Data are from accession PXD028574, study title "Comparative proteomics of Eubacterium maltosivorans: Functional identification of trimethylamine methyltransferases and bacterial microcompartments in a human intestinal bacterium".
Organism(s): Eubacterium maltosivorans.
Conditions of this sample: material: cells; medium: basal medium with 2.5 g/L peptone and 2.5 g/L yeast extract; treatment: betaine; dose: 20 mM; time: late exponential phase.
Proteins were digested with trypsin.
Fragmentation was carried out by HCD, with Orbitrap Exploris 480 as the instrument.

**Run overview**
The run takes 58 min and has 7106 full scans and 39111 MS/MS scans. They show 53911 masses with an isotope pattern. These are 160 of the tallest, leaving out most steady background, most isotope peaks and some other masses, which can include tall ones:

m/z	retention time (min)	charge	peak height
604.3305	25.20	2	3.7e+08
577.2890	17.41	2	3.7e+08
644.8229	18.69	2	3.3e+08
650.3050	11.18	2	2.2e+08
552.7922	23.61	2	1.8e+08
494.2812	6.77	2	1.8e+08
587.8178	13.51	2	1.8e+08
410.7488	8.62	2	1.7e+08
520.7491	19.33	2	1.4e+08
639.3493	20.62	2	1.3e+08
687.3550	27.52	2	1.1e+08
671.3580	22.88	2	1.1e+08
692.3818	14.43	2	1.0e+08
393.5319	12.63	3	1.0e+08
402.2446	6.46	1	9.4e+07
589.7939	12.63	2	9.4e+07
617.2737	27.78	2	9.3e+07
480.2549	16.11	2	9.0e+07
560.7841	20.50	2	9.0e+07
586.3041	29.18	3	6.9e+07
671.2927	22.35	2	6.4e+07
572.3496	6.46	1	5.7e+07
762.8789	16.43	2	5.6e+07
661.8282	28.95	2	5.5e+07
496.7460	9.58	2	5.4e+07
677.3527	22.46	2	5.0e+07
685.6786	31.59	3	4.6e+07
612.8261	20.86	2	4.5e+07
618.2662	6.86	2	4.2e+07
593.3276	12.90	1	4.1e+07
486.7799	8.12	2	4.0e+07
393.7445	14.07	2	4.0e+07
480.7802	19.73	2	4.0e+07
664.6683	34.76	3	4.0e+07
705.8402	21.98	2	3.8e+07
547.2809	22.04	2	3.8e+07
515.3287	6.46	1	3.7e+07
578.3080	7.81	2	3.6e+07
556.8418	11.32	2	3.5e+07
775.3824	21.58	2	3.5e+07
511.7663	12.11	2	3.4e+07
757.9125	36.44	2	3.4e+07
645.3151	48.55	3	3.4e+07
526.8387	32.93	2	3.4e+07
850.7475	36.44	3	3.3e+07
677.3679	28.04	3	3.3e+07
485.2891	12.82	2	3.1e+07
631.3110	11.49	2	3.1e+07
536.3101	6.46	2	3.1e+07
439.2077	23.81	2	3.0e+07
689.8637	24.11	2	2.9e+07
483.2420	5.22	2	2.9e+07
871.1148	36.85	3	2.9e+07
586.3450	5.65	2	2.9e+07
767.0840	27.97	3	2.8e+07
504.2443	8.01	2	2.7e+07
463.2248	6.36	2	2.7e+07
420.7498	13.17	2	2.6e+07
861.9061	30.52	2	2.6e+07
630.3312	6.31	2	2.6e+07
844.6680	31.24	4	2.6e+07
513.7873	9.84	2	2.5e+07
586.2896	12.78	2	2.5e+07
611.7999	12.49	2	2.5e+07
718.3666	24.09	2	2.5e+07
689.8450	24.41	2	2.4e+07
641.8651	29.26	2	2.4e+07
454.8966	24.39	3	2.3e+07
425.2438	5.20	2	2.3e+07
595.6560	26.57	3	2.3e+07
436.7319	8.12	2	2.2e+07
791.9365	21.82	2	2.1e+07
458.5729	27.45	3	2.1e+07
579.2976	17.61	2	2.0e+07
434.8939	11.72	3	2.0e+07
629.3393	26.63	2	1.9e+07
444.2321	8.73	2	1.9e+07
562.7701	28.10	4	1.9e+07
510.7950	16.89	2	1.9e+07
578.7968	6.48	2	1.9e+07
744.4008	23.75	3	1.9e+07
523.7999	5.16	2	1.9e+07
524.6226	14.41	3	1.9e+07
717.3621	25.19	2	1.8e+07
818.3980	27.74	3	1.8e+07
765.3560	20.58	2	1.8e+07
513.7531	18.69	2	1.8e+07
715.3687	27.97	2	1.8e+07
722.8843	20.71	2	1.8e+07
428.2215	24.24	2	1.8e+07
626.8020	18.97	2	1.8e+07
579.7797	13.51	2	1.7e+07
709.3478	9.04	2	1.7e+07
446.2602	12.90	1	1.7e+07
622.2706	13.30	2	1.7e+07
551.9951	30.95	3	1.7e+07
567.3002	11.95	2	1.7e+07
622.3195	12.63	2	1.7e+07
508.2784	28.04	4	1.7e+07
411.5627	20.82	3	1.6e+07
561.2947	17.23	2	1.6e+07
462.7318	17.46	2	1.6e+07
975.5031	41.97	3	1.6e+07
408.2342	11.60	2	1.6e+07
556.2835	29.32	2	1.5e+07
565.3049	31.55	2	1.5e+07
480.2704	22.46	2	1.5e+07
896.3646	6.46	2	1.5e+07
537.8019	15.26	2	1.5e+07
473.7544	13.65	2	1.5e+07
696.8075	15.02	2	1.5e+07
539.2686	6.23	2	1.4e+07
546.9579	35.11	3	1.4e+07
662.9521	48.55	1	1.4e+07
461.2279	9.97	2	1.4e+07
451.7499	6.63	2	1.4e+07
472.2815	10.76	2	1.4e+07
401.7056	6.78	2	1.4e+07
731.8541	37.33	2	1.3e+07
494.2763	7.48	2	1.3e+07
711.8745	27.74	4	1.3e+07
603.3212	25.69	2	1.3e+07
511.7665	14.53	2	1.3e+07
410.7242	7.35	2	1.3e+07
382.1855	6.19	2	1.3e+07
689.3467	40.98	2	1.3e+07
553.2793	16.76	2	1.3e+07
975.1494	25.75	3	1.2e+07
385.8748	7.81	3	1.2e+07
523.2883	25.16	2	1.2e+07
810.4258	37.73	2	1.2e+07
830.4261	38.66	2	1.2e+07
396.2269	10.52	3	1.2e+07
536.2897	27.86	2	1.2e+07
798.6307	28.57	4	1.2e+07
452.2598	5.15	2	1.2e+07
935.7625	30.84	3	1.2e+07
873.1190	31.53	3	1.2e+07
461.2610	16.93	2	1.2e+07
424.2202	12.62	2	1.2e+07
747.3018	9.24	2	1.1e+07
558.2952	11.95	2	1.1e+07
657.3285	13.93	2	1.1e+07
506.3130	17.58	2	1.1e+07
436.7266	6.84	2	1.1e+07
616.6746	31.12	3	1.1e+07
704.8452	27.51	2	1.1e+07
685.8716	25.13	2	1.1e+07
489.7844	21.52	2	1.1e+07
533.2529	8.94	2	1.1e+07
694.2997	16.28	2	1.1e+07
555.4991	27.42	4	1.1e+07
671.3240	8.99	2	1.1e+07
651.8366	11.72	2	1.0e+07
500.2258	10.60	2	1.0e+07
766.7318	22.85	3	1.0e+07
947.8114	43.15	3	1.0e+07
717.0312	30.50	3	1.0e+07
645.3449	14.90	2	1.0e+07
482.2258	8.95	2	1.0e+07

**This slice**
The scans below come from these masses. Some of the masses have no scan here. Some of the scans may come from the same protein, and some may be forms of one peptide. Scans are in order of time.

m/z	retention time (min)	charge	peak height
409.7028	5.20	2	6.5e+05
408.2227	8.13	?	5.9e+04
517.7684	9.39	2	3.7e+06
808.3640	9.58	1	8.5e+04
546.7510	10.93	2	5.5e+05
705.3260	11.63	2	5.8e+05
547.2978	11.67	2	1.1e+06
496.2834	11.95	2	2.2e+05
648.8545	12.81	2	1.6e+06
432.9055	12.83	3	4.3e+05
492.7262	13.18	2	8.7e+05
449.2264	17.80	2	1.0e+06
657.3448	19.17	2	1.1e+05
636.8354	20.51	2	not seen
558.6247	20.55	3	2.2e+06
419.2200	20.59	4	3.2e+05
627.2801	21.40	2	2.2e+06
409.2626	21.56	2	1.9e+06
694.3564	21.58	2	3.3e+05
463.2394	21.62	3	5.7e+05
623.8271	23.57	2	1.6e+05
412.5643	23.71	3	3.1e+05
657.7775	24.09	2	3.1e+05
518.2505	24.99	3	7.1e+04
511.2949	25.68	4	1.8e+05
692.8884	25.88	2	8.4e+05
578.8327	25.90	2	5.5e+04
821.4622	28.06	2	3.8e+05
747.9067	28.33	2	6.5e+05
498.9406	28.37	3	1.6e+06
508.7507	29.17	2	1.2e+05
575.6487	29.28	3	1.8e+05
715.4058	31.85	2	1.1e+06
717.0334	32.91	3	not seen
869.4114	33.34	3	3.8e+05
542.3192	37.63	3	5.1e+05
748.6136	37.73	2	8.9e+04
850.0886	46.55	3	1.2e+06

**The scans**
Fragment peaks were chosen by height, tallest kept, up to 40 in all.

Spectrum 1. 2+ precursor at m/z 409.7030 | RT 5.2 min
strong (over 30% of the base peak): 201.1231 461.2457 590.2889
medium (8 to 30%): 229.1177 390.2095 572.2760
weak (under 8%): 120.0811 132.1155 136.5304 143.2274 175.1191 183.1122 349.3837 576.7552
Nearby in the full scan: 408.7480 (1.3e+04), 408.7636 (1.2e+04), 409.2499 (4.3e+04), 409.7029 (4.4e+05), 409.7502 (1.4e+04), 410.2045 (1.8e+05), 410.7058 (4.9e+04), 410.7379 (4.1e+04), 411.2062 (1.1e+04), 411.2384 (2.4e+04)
Suggested sequence: DLEASQR
Chance of being right: 99%
From: Type 1 encapsulin shell protein (CPZ25_005460, A0A4P9C5Y2)
Explained peaks: 175.1191 = y1; 201.1231 = a2; 229.1177 = b2; 390.2095 = y3; 461.2457 = y4; 572.2760 = y5-H2O; 590.2889 = y5

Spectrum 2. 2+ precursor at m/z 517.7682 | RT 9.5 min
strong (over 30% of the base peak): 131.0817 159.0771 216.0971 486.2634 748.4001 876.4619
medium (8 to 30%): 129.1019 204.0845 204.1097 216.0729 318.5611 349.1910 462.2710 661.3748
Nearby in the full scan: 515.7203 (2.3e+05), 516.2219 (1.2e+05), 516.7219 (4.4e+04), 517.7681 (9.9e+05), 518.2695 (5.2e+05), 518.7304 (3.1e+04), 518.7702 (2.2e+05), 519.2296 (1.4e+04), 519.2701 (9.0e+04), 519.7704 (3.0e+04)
Suggested sequence: SAGASAQLMAK
Chance of being right: 99%
From: Large ribosomal subunit protein uL2 (rplB, A0A4V1GM18)
Explained peaks: 129.1019 = y1-H2O; 131.0817 = a2; 159.0771 = b2; 216.0971 = b3; 349.1910 = y3; 462.2710 = y4; 661.3748 = y6; 748.4001 = y7; 876.4619 = y9

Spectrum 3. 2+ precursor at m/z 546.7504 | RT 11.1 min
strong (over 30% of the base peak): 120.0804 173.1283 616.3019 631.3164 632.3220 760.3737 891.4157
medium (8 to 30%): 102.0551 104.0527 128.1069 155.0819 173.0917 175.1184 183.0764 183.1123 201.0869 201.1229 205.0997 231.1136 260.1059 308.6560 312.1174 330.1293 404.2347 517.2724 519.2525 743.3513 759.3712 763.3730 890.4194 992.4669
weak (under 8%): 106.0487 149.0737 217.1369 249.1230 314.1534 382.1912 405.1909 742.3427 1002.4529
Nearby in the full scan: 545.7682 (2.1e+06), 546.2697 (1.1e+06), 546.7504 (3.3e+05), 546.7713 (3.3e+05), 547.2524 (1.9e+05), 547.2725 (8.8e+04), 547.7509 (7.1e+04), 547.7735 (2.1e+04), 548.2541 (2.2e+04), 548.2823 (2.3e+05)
Suggested sequence: MAMQNLNDR
Chance of being right: 95%
Explained peaks: 104.0527 = imm(M); 175.1184 = y1; 517.2724 = y4; 631.3164 = y5; 742.3427 = y6-NH3; 759.3712 = y6; 890.4194 = y7

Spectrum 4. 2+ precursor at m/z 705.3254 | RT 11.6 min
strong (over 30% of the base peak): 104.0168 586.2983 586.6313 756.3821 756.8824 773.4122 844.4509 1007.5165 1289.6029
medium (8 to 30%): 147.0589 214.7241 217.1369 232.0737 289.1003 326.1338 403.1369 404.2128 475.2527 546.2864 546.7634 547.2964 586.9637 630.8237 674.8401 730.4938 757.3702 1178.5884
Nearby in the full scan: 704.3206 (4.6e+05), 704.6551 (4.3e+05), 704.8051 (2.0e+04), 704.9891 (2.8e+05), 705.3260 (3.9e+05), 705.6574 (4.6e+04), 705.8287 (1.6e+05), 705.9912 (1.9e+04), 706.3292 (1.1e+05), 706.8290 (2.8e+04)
Suggested sequence: C(+71.04)GGNYAGGLAAQEK
Chance of being right: 75%
From: Branched-chain-amino-acid aminotransferase (CPZ25_012335, A0A4P9C935), if the peptide is right
Explained peaks: 147.0589 = a1; 232.0737 = b2; 289.1003 = b3; 403.1369 = b4; 404.2128 = y3; 475.2527 = y4; 546.2864 = y5; 756.3821 = y8-NH3; 773.4122 = y8; 844.4509 = y9; 1007.5165 = y10; 1178.5884 = y12

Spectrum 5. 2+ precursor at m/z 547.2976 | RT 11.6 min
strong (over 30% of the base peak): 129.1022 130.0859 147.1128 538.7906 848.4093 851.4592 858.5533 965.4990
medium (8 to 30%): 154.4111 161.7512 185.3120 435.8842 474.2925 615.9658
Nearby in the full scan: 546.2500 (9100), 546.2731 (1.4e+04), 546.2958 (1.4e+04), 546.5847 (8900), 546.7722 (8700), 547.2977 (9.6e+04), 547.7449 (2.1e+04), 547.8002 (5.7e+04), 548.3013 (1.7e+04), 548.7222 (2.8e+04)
Suggested sequence: KNTFEEVVK
Chance of being right: 99%
From: 4Fe-4S dicluster domain-containing protein (CPZ25_006590, A0A4P9C6H4)
Explained peaks: 129.1022 = y1-H2O; 130.0859 = y1-NH3; 147.1128 = y1; 474.2925 = y4; 538.7906 = precursor-NH3 2+; 848.4093 = b7; 851.4592 = y7; 965.4990 = y8

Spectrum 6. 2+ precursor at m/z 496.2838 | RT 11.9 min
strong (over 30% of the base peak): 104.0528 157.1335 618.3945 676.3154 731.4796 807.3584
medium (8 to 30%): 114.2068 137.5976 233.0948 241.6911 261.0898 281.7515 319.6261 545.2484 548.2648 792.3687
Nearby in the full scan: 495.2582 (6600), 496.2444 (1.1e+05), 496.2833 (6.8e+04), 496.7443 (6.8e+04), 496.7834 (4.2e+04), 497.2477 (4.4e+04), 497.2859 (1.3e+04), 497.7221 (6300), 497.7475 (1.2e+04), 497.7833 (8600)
Suggested sequence: MEITITKR
Chance of being right: 60%
From: Branched-chain-amino-acid aminotransferase (CPZ25_012335, A0A4P9C935), if the peptide is right
Explained peaks: 104.0528 = imm(M); 233.0948 = a2; 261.0898 = b2; 618.3945 = y5; 731.4796 = y6

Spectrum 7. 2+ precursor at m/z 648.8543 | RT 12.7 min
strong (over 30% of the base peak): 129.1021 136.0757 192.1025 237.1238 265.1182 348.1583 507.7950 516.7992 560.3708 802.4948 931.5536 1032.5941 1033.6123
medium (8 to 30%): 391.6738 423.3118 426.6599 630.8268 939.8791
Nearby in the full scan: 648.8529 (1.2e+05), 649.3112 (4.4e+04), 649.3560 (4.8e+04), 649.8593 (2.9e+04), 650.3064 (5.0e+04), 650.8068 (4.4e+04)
Suggested sequence: YTTEEIATIKK
Chance of being right: 90%
From: 4Fe-4S dicluster domain-containing protein (CPZ25_006590, A0A4P9C6H4)
Explained peaks: 129.1021 = y1-H2O; 136.0757 = imm(Y); 237.1238 = a2; 265.1182 = b2; 348.1583 = b3-H2O; 507.7950 = y9-H2O 2+; 516.7992 = y9 2+; 560.3708 = y5; 802.4948 = y7; 931.5536 = y8; 1032.5941 = y9

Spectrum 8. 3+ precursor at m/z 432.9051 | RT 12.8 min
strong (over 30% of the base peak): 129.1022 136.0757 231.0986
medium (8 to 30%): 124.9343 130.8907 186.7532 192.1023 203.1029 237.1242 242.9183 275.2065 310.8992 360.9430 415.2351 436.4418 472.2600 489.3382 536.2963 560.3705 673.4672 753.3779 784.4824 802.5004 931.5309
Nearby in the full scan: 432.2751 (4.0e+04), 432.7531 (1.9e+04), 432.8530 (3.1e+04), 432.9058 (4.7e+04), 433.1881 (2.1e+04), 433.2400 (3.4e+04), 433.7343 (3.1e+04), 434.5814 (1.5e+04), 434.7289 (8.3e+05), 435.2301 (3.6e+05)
Suggested sequence: YTTEEIATIKK
Chance of being right: 99%
From: 4Fe-4S dicluster domain-containing protein (CPZ25_006590, A0A4P9C6H4)
Explained peaks: 129.1022 = y1-H2O; 136.0757 = imm(Y); 203.1029 = TT internal; 231.0986 = TE internal; 237.1242 = a2; 275.2065 = y2; 489.3382 = y4; 560.3705 = y5; 673.4672 = y6; 784.4824 = y7-H2O; 802.5004 = y7; 931.5309 = y8

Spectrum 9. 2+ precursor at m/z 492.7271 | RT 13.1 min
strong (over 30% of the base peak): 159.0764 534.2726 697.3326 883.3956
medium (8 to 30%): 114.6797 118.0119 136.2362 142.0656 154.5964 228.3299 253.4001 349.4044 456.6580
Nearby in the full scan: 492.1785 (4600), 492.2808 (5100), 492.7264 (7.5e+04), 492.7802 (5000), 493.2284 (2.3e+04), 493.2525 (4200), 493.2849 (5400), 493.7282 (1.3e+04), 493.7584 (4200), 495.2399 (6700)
Suggested sequence: TGEYMERV
Chance of being right: 99%
From: Elongation factor P (efp, A0A4P9CCF5)
Explained peaks: 159.0764 = b2; 534.2726 = y4; 697.3326 = y5; 883.3956 = y7

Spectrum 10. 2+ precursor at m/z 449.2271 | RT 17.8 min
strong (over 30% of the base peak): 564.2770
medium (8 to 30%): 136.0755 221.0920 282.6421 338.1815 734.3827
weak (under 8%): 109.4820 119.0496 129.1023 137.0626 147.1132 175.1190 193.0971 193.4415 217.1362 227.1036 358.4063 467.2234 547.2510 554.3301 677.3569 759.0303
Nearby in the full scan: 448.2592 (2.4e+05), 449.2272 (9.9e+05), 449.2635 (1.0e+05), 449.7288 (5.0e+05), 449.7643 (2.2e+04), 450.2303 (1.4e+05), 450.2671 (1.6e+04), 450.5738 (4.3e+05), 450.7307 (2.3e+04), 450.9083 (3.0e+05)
Suggested sequence: YGIPEYR
Chance of being right: 99%
From: 4Fe-4S dicluster domain-containing protein (CPZ25_006590, A0A4P9C6H4)
Explained peaks: 136.0755 = imm(Y); 175.1190 = y1; 193.0971 = a2; 221.0920 = b2; 227.1036 = PE internal; 282.6421 = y4 2+; 338.1815 = y2; 467.2234 = y3; 547.2510 = y4-NH3; 564.2770 = y4; 677.3569 = y5; 734.3827 = y6

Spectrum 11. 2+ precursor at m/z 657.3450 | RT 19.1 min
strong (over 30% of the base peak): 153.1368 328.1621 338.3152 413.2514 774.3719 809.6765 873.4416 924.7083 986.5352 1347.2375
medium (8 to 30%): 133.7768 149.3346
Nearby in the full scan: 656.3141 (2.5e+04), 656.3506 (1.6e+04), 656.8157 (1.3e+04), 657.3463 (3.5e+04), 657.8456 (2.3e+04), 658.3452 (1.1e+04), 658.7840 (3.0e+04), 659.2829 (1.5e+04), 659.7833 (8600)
Suggested sequence: GGNVIVEADNGLR
Chance of being right: 90%
From: GTPase Obg (obg, A0A4P9C5X7)
Explained peaks: 328.1621 = b4; 774.3719 = y7; 873.4416 = y8; 986.5352 = y9

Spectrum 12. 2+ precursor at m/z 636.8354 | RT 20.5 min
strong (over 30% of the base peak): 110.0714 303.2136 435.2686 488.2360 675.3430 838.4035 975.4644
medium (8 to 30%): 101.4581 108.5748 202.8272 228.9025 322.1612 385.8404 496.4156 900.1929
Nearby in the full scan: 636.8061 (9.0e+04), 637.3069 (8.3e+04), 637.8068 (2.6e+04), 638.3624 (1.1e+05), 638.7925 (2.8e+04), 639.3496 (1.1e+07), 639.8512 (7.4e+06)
Suggested sequence: ALIHYADGEKR
Chance of being right: 85%
From: Large ribosomal subunit protein uL2 (rplB, A0A4V1GM18)
Explained peaks: 110.0714 = imm(H); 303.2136 = y2; 435.2686 = b4; 488.2360 = y8 2+; 675.3430 = y6; 838.4035 = y7; 975.4644 = y8

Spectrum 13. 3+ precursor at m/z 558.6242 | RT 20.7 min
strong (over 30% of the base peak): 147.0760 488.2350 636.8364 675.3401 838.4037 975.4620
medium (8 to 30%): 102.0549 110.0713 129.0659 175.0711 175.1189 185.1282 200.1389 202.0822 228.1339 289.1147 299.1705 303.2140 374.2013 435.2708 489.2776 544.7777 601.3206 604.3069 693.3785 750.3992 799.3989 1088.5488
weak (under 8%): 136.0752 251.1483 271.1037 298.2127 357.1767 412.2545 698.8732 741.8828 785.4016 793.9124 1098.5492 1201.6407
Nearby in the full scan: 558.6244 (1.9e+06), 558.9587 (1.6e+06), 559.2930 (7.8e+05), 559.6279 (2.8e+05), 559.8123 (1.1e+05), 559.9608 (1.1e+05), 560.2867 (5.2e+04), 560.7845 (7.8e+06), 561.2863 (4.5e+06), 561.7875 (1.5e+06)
Compared with scan 12, the neutral mass is about 401.19 Da heavier. The peaks in common include scan 12's y2, y6, y7, y8 and y8 2+.
Suggested sequence: SSNIALIHYADGEKR
Chance of being right: 99%
From: Large ribosomal subunit protein uL2 (rplB, A0A4V1GM18)
Explained peaks: 102.0549 = imm(E); 110.0713 = imm(H); 136.0752 = imm(Y); 147.0760 = a2; 175.0711 = b2; 175.1189 = y1; 185.1282 = IA internal; 200.1389 = NI-CO internal; 202.0822 = SN internal; 228.1339 = NI internal; 251.1483 = IH internal; 271.1037 = b3-H2O; 289.1147 = b3; 298.2127 = IAL internal; 299.1705 = NIA internal; 303.2140 = y2; 412.2545 = NIAL internal; 435.2708 = ALIH internal; 488.2350 = y8 2+; 489.2776 = y4; 544.7777 = y9 2+; 601.3206 = y10 2+; 604.3069 = y5; 636.8364 = y11 2+; 675.3401 = y6; 693.3785 = y12 2+; 741.8828 = y13-NH3 2+; 750.3992 = y13 2+; 785.4016 = y14-NH3 2+; 793.9124 = y14 2+; 838.4037 = y7; 975.4620 = y8; 1088.5488 = y9; 1201.6407 = y10

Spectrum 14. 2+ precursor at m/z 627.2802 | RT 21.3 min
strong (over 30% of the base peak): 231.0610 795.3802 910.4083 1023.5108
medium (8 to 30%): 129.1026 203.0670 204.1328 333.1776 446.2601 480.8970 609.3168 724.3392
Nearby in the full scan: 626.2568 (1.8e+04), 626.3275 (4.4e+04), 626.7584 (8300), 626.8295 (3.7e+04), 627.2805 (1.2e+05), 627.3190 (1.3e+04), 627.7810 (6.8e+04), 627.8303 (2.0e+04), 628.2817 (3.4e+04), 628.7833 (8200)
Suggested sequence: DDIDADYLEGK
Chance of being right: 99%
From: 4Fe-4S dicluster domain-containing protein (CPZ25_006590, A0A4P9C6H4)
Explained peaks: 129.1026 = y1-H2O; 203.0670 = a2; 204.1328 = y2; 231.0610 = b2; 333.1776 = y3; 446.2601 = y4; 609.3168 = y5; 724.3392 = y6; 795.3802 = y7; 910.4083 = y8; 1023.5108 = y9

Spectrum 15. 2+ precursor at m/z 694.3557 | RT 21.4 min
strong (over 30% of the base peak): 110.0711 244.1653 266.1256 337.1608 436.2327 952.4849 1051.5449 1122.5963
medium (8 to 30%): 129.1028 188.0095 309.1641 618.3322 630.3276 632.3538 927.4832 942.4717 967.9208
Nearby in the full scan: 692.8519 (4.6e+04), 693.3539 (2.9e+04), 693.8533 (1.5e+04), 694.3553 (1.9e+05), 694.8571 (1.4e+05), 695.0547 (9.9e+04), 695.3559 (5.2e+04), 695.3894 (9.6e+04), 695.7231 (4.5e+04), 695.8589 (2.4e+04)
Suggested sequence: AGHAVTIYEAMPK
Chance of being right: 99%
From: 4Fe-4S dicluster domain-containing protein (CPZ25_006590, A0A4P9C6H4)
Explained peaks: 110.0711 = imm(H); 129.1028 = y1-H2O; 244.1653 = y2; 266.1256 = b3; 337.1608 = b4; 436.2327 = b5; 630.3276 = y11 2+; 632.3538 = b7-H2O; 942.4717 = b9; 952.4849 = y8; 1051.5449 = y9; 1122.5963 = y10

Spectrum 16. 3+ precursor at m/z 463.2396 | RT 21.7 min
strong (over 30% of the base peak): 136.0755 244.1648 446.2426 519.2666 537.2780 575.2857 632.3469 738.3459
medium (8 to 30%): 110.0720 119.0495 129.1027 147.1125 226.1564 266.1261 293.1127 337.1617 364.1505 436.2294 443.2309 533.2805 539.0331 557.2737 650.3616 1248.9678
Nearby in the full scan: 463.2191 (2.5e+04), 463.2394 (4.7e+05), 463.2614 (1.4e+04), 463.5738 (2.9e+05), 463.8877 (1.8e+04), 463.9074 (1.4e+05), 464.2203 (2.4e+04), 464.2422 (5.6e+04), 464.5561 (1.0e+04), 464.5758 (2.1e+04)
The same neutral mass as scan 15, at another charge and at about the same time. The peaks in common include scan 15's b3, b4, b5 and y2.
Suggested sequence: AGHAVTIYEAMPK
Chance of being right: 99%
From: 4Fe-4S dicluster domain-containing protein (CPZ25_006590, A0A4P9C6H4)
Explained peaks: 110.0720 = imm(H); 129.1027 = y1-H2O; 136.0755 = imm(Y); 147.1125 = y1; 226.1564 = y2-H2O; 244.1648 = y2; 266.1261 = b3; 293.1127 = YE internal; 337.1617 = b4; 364.1505 = YEA internal; 436.2294 = b5; 446.2426 = y4; 519.2666 = b6-H2O; 537.2780 = b6; 557.2737 = y5-H2O; 575.2857 = y5; 632.3469 = b7-H2O; 650.3616 = b7; 738.3459 = y6

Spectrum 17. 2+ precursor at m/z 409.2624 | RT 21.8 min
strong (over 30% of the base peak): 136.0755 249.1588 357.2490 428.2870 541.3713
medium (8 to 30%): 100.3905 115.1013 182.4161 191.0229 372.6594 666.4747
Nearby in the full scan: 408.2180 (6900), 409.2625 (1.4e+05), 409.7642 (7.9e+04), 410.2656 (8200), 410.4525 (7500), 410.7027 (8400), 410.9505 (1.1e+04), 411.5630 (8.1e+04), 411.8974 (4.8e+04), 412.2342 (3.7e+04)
Suggested sequence: YIIAPLK
Chance of being right: 98%
From: Large ribosomal subunit protein uL2 (rplB, A0A4V1GM18)
Explained peaks: 136.0755 = imm(Y); 249.1588 = a2; 357.2490 = y3; 428.2870 = y4; 541.3713 = y5

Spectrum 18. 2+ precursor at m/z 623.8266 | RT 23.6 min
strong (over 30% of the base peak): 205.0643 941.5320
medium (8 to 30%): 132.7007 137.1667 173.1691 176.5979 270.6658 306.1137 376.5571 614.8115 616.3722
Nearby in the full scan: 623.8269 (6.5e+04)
Suggested sequence: M(+15.99)GTPIDLSAVAR
Chance of being right: 90%
From: Type 1 encapsulin shell protein (CPZ25_005460, A0A4P9C5Y2)
Explained peaks: 205.0643 = b2; 306.1137 = b3; 614.8115 = precursor-H2O 2+; 616.3722 = y6; 941.5320 = y9

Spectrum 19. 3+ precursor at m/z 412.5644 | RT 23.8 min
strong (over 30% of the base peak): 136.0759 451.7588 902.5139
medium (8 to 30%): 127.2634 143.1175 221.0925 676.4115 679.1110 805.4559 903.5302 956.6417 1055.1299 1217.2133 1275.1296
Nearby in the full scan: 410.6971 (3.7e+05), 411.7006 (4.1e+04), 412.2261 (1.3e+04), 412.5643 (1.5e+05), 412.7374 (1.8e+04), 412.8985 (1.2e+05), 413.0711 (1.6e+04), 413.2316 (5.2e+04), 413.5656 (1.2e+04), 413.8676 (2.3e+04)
Compared with scan 10, the neutral mass is about 338.23 Da heavier. Recurring here: that scan's b2. Shifted by that mass, divided by the ion's charge: scan 10's y2 to 676.4115 (y5 here), y3 to 805.4559 (y6 here), y4 to 902.5139 (y7 here), y4 2+ to 451.7588 (y7 2+ here).
Suggested sequence: YGIPEYRLPK
Chance of being right: 90%
From: 4Fe-4S dicluster domain-containing protein (CPZ25_006590, A0A4P9C6H4)
Explained peaks: 136.0759 = imm(Y); 221.0925 = b2; 451.7588 = y7 2+; 676.4115 = y5; 805.4559 = y6; 902.5139 = y7

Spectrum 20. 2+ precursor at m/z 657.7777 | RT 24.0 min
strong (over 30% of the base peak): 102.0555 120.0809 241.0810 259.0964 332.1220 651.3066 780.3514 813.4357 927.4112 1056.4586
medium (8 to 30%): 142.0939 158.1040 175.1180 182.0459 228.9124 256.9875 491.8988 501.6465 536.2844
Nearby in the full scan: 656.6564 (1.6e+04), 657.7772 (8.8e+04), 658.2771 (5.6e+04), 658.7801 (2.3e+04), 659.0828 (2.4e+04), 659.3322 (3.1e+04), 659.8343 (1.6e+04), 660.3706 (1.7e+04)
Suggested sequence: EEEFEDDFVR
Chance of being right: 99%
From: Type 1 encapsulin shell protein (CPZ25_005460, A0A4P9C5Y2)
Explained peaks: 102.0555 = a1; 120.0809 = imm(F); 175.1180 = y1; 241.0810 = b2-H2O; 259.0964 = b2; 536.2844 = y4; 651.3066 = y5; 780.3514 = y6; 927.4112 = y7; 1056.4586 = y8

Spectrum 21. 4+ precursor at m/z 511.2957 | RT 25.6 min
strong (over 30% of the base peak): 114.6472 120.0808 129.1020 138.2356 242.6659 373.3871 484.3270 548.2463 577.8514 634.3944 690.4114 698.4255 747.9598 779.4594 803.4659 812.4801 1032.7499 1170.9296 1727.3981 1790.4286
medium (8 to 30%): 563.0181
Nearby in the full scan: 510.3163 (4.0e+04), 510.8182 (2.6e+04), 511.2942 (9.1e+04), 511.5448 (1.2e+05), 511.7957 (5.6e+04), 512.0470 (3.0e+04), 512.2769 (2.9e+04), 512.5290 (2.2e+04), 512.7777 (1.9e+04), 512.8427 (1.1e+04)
Suggested sequence: FGTNQVQLGDRLTKPLVR
Chance of being right: 90%
From: 4Fe-4S dicluster domain-containing protein (CPZ25_006590, A0A4P9C6H4)
Explained peaks: 120.0808 = imm(F); 242.6659 = y4 2+; 484.3270 = y4; 548.2463 = b5; 577.8514 = y10 2+; 634.3944 = y11 2+; 698.4255 = y12 2+; 747.9598 = y13 2+

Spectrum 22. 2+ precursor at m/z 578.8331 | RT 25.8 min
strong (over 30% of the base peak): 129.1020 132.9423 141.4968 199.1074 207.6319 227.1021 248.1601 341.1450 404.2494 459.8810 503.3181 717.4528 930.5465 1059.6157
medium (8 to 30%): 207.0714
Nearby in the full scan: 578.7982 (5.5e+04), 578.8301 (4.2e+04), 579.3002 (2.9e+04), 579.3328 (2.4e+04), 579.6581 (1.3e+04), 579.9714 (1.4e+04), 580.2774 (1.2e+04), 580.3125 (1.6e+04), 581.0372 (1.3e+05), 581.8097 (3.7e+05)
Suggested sequence: PENVTLVGVTK
Chance of being right: 99%
From: Pyridoxal phosphate homeostasis protein (CPZ25_006770, A0A4P9C6D7)
Explained peaks: 129.1020 = y1-H2O; 199.1074 = a2; 227.1021 = b2; 248.1601 = y2; 341.1450 = b3; 404.2494 = y4; 503.3181 = y5; 717.4528 = y7

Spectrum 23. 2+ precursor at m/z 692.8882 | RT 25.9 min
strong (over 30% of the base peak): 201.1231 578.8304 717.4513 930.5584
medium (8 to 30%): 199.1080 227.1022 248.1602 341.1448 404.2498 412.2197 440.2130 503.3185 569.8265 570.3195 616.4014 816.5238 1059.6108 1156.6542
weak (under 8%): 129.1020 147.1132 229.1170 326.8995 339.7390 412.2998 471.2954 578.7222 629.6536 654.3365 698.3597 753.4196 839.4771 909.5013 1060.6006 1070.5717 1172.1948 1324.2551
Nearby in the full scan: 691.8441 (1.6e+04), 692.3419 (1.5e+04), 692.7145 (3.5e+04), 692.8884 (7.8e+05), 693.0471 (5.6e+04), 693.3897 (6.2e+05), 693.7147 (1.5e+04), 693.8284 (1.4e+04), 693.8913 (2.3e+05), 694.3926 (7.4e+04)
Relative to scan 22, the neutral mass is about 228.11 Da heavier. The two peak together, so the shorter may have broken off the longer in the ion source. Shared peaks include scan 22's y2, y4, y5 and y7.
Suggested sequence: DIPENVTLVGVTK
Chance of being right: 99%
From: Pyridoxal phosphate homeostasis protein (CPZ25_006770, A0A4P9C6D7)
Explained peaks: 129.1020 = y1-H2O; 147.1132 = y1; 199.1080 = PE-CO internal; 201.1231 = a2; 227.1022 = PE internal; 229.1170 = b2; 248.1602 = y2; 341.1448 = PEN internal; 404.2498 = y4; 440.2130 = PENV internal; 503.3185 = y5; 569.8265 = y11-H2O 2+; 570.3195 = y11-NH3 2+; 578.8304 = y11 2+; 616.4014 = y6; 717.4513 = y7; 816.5238 = y8; 930.5584 = y9; 1059.6108 = y10; 1156.6542 = y11

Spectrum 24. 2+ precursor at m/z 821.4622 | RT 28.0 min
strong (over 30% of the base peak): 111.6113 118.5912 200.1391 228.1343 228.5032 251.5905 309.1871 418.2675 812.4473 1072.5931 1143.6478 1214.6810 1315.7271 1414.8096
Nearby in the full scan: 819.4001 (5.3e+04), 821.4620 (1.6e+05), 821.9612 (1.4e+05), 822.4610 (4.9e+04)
Suggested sequence: QVVTAAGDGAIAAVSAIK
Chance of being right: 90%
From: Thioredoxin reductase (trxB, A0A4P9CCD3)
Explained peaks: 200.1391 = a2; 228.1343 = b2; 309.1871 = b3-H2O; 418.2675 = y4; 812.4473 = precursor-H2O 2+; 1072.5931 = y12; 1143.6478 = y13; 1214.6810 = y14; 1315.7271 = y15; 1414.8096 = y16

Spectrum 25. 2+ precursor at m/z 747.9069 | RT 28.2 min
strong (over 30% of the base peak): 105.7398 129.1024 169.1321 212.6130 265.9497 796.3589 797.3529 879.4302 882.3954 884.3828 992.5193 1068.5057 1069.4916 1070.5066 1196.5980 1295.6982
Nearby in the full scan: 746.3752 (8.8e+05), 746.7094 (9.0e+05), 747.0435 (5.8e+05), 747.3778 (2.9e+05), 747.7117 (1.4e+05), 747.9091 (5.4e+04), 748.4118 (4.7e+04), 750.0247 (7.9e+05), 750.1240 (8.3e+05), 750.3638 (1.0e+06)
Suggested sequence: KAVGFINEYLQGR
Chance of being right: 90%
From: 4Fe-4S dicluster domain-containing protein (CPZ25_006590, A0A4P9C6H4)
Explained peaks: 879.4302 = y7; 992.5193 = y8; 1196.5980 = y10; 1295.6982 = y11

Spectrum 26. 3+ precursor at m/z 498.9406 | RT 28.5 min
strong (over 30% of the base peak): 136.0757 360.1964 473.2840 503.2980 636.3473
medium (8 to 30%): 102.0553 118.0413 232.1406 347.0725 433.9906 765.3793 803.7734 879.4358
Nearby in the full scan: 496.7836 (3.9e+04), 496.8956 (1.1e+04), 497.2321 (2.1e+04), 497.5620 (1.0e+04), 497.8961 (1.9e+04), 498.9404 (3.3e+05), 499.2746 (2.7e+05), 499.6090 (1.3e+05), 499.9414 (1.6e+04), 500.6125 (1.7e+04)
Suggested sequence: KAVGFINEYLQGR
Chance of being right: 99%
From: 4Fe-4S dicluster domain-containing protein (CPZ25_006590, A0A4P9C6H4)
Explained peaks: 102.0553 = imm(E); 136.0757 = imm(Y); 232.1406 = y2; 360.1964 = y3; 473.2840 = y4; 503.2980 = b5; 636.3473 = y5; 879.4358 = y7

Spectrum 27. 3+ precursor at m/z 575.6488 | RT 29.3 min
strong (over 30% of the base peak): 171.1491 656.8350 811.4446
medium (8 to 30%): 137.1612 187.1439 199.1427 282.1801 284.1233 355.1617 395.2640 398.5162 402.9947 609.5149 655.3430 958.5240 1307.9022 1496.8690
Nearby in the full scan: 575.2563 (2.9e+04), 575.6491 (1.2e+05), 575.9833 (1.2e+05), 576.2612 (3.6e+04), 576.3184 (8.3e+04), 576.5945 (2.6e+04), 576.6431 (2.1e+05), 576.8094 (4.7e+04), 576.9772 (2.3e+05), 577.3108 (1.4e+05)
Suggested sequence: VVTIPGEAFGVTEHIR
Chance of being right: 90%
From: Aminotransferase (CPZ25_008170, A0A4P9C7F4)
Explained peaks: 171.1491 = a2; 199.1427 = b2; 282.1801 = b3-H2O; 284.1233 = PGE internal; 355.1617 = PGEA internal; 395.2640 = b4-H2O; 655.3430 = y5; 656.8350 = y12 2+; 811.4446 = y7; 958.5240 = y8

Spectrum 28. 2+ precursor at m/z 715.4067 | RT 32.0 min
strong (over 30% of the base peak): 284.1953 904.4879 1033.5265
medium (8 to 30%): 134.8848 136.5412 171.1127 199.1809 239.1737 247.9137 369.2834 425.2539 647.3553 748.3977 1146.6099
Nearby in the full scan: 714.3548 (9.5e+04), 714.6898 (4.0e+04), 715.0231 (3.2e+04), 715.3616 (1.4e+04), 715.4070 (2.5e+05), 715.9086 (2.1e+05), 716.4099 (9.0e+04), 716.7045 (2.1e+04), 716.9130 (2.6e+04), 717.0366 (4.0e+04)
Suggested sequence: VALIEGVTPEFVR
Chance of being right: 99%
From: Phosphomethylpyrimidine synthase (CPZ25_011280, A0A4V1GM33)
Explained peaks: 171.1127 = b2; 284.1953 = b3; 647.3553 = y5; 748.3977 = y6; 904.4879 = y8; 1033.5265 = y9; 1146.6099 = y10

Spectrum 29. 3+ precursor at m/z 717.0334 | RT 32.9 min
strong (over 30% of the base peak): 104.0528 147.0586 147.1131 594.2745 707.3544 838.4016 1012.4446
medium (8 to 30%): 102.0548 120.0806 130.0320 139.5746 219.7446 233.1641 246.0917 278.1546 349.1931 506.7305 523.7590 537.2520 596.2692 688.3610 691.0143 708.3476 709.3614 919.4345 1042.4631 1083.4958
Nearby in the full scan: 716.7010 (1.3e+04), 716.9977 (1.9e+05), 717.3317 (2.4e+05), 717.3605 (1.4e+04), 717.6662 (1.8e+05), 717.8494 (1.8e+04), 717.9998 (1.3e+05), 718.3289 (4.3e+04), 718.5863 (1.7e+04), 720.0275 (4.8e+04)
Suggested sequence: unassigned

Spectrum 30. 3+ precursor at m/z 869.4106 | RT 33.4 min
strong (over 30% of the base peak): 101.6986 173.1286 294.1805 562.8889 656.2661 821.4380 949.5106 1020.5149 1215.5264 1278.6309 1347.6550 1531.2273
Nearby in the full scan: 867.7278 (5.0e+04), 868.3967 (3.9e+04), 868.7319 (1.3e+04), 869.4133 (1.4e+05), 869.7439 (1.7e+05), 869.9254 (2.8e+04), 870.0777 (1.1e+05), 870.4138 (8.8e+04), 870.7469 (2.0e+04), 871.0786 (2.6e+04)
Suggested sequence: TVAEMPAEQEEIEEAQEEGVIFK
Chance of being right: 60%
From: 4Fe-4S dicluster domain-containing protein (CPZ25_006590, A0A4P9C6H4), if the peptide is right
Explained peaks: 173.1286 = a2; 294.1805 = y2; 821.4380 = y7; 949.5106 = y8; 1215.5264 = b11; 1278.6309 = y11

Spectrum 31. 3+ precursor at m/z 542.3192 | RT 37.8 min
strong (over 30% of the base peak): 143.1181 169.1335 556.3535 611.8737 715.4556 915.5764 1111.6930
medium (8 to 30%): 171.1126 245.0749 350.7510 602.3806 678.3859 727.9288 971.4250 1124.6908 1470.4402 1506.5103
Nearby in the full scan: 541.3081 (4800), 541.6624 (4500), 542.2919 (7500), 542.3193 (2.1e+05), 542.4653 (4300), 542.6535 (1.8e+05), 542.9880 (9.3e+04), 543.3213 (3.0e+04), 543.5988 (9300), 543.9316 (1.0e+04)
Suggested sequence: GLVDEPVSILWLKR
Chance of being right: 90%
From: 4Fe-4S dicluster domain-containing protein (CPZ25_006590, A0A4P9C6H4)
Explained peaks: 143.1181 = a2; 171.1126 = b2; 245.0749 = DE internal; 556.3535 = y9 2+; 602.3806 = y4; 611.8737 = y10-H2O 2+; 678.3859 = y11 2+; 715.4556 = y5; 727.9288 = y12 2+; 915.5764 = y7; 1111.6930 = y9

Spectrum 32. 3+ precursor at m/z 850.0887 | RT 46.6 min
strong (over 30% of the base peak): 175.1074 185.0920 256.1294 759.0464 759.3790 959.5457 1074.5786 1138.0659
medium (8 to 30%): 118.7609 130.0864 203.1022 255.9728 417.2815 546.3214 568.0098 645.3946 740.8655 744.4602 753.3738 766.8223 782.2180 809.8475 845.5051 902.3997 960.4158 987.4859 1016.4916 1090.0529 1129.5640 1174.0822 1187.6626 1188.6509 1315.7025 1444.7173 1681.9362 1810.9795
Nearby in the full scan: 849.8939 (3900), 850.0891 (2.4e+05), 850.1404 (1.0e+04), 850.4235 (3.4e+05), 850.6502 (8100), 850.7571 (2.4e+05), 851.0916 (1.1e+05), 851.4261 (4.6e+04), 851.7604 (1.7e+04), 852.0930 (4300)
Suggested sequence: TTAPFGDDLWEQIDNTVVEAAKK
Chance of being right: 99%
From: Type 1 encapsulin shell protein (CPZ25_005460, A0A4P9C5Y2)
Explained peaks: 130.0864 = y1-NH3; 175.1074 = a2; 185.0920 = b2-H2O; 203.1022 = b2; 256.1294 = b3-H2O; 417.2815 = y4; 546.3214 = y5; 645.3946 = y6; 744.4602 = y7; 759.0464 = y20 3+; 759.3790 = y20 3+ 13C; 845.5051 = y8; 959.5457 = y9; 987.4859 = y17 2+; 1074.5786 = y10; 1129.5640 = y20-NH3 2+; 1138.0659 = y20 2+; 1187.6626 = y11; 1315.7025 = y12

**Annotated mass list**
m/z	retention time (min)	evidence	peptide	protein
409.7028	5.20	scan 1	DLEASQR	Type 1 encapsulin shell protein (A0A4P9C5Y2)
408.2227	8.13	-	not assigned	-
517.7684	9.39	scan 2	SAGASAQLMAK	rplB
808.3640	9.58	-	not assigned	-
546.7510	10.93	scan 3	MAMQNLNDR	-
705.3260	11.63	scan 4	C(+71.04)GGNYAGGLAAQEK (uncertain)	Branched-chain-amino-acid aminotransferase (A0A4P9C935), if the peptide is right
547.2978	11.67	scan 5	KNTFEEVVK	4Fe-4S dicluster domain-containing protein (A0A4P9C6H4)
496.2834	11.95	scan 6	MEITITKR (uncertain)	Branched-chain-amino-acid aminotransferase (A0A4P9C935), if the peptide is right
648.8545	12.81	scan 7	YTTEEIATIKK	4Fe-4S dicluster domain-containing protein (A0A4P9C6H4)
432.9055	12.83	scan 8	YTTEEIATIKK	4Fe-4S dicluster domain-containing protein (A0A4P9C6H4)
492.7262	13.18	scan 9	TGEYMERV	efp
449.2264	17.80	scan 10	YGIPEYR	4Fe-4S dicluster domain-containing protein (A0A4P9C6H4)
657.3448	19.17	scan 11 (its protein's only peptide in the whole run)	GGNVIVEADNGLR	obg (rests on one peptide)
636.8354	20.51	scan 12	ALIHYADGEKR	rplB
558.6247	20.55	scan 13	SSNIALIHYADGEKR	rplB
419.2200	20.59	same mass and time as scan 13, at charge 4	SSNIALIHYADGEKR	rplB
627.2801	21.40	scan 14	DDIDADYLEGK	4Fe-4S dicluster domain-containing protein (A0A4P9C6H4)
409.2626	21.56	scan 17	YIIAPLK	rplB
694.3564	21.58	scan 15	AGHAVTIYEAMPK	4Fe-4S dicluster domain-containing protein (A0A4P9C6H4)
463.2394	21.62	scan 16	AGHAVTIYEAMPK	4Fe-4S dicluster domain-containing protein (A0A4P9C6H4)
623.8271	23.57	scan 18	M(+15.99)GTPIDLSAVAR	Type 1 encapsulin shell protein (A0A4P9C5Y2)
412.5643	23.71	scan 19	YGIPEYRLPK	4Fe-4S dicluster domain-containing protein (A0A4P9C6H4)
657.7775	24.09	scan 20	EEEFEDDFVR	Type 1 encapsulin shell protein (A0A4P9C5Y2)
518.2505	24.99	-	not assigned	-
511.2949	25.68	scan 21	FGTNQVQLGDRLTKPLVR	4Fe-4S dicluster domain-containing protein (A0A4P9C6H4)
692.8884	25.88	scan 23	DIPENVTLVGVTK	Pyridoxal phosphate homeostasis protein (A0A4P9C6D7)
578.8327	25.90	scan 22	PENVTLVGVTK	Pyridoxal phosphate homeostasis protein (A0A4P9C6D7)
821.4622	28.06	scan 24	QVVTAAGDGAIAAVSAIK	trxB
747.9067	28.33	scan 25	KAVGFINEYLQGR	4Fe-4S dicluster domain-containing protein (A0A4P9C6H4)
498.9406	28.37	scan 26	KAVGFINEYLQGR	4Fe-4S dicluster domain-containing protein (A0A4P9C6H4)
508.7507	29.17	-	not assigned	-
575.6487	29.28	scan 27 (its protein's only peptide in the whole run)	VVTIPGEAFGVTEHIR	Aminotransferase (A0A4P9C7F4) (rests on one peptide)
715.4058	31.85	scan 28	VALIEGVTPEFVR	Phosphomethylpyrimidine synthase (A0A4V1GM33)
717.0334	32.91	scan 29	not assigned	-
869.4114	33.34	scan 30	TVAEMPAEQEEIEEAQEEGVIFK (uncertain)	4Fe-4S dicluster domain-containing protein (A0A4P9C6H4), if the peptide is right
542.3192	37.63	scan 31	GLVDEPVSILWLKR	4Fe-4S dicluster domain-containing protein (A0A4P9C6H4)
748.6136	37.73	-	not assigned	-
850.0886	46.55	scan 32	TTAPFGDDLWEQIDNTVVEAAKK	Type 1 encapsulin shell protein (A0A4P9C5Y2)

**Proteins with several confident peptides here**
- Scans 1, 18, 20 and 32: 4 peptides of Type 1 encapsulin shell protein (CPZ25_005460, A0A4P9C5Y2). These scans cover residues 7-29, 58-67 and 89-107 of its 269 residues.
- Scans 2, 12, 13 and 17: 4 peptides of Large ribosomal subunit protein uL2 (rplB, A0A4V1GM18). These scans cover residues 88-109 and 157-167 of its 277 residues.
- Scans 5, 7, 8, 10, 14, 15, 16, 19, 21, 25, 26 and 31: 9 peptides of 4Fe-4S dicluster domain-containing protein (CPZ25_006590, A0A4P9C6H4). These scans cover residues 158-171, 214-226, 233-242, 491-503, 516-526, 543-551, 735-752 and 794-804 of its 1168 residues. Scan 30 may belong here too.
- Scans 22 and 23: 2 peptides of Pyridoxal phosphate homeostasis protein (CPZ25_006770, A0A4P9C6D7). These scans cover residues 16-28 of its 220 residues.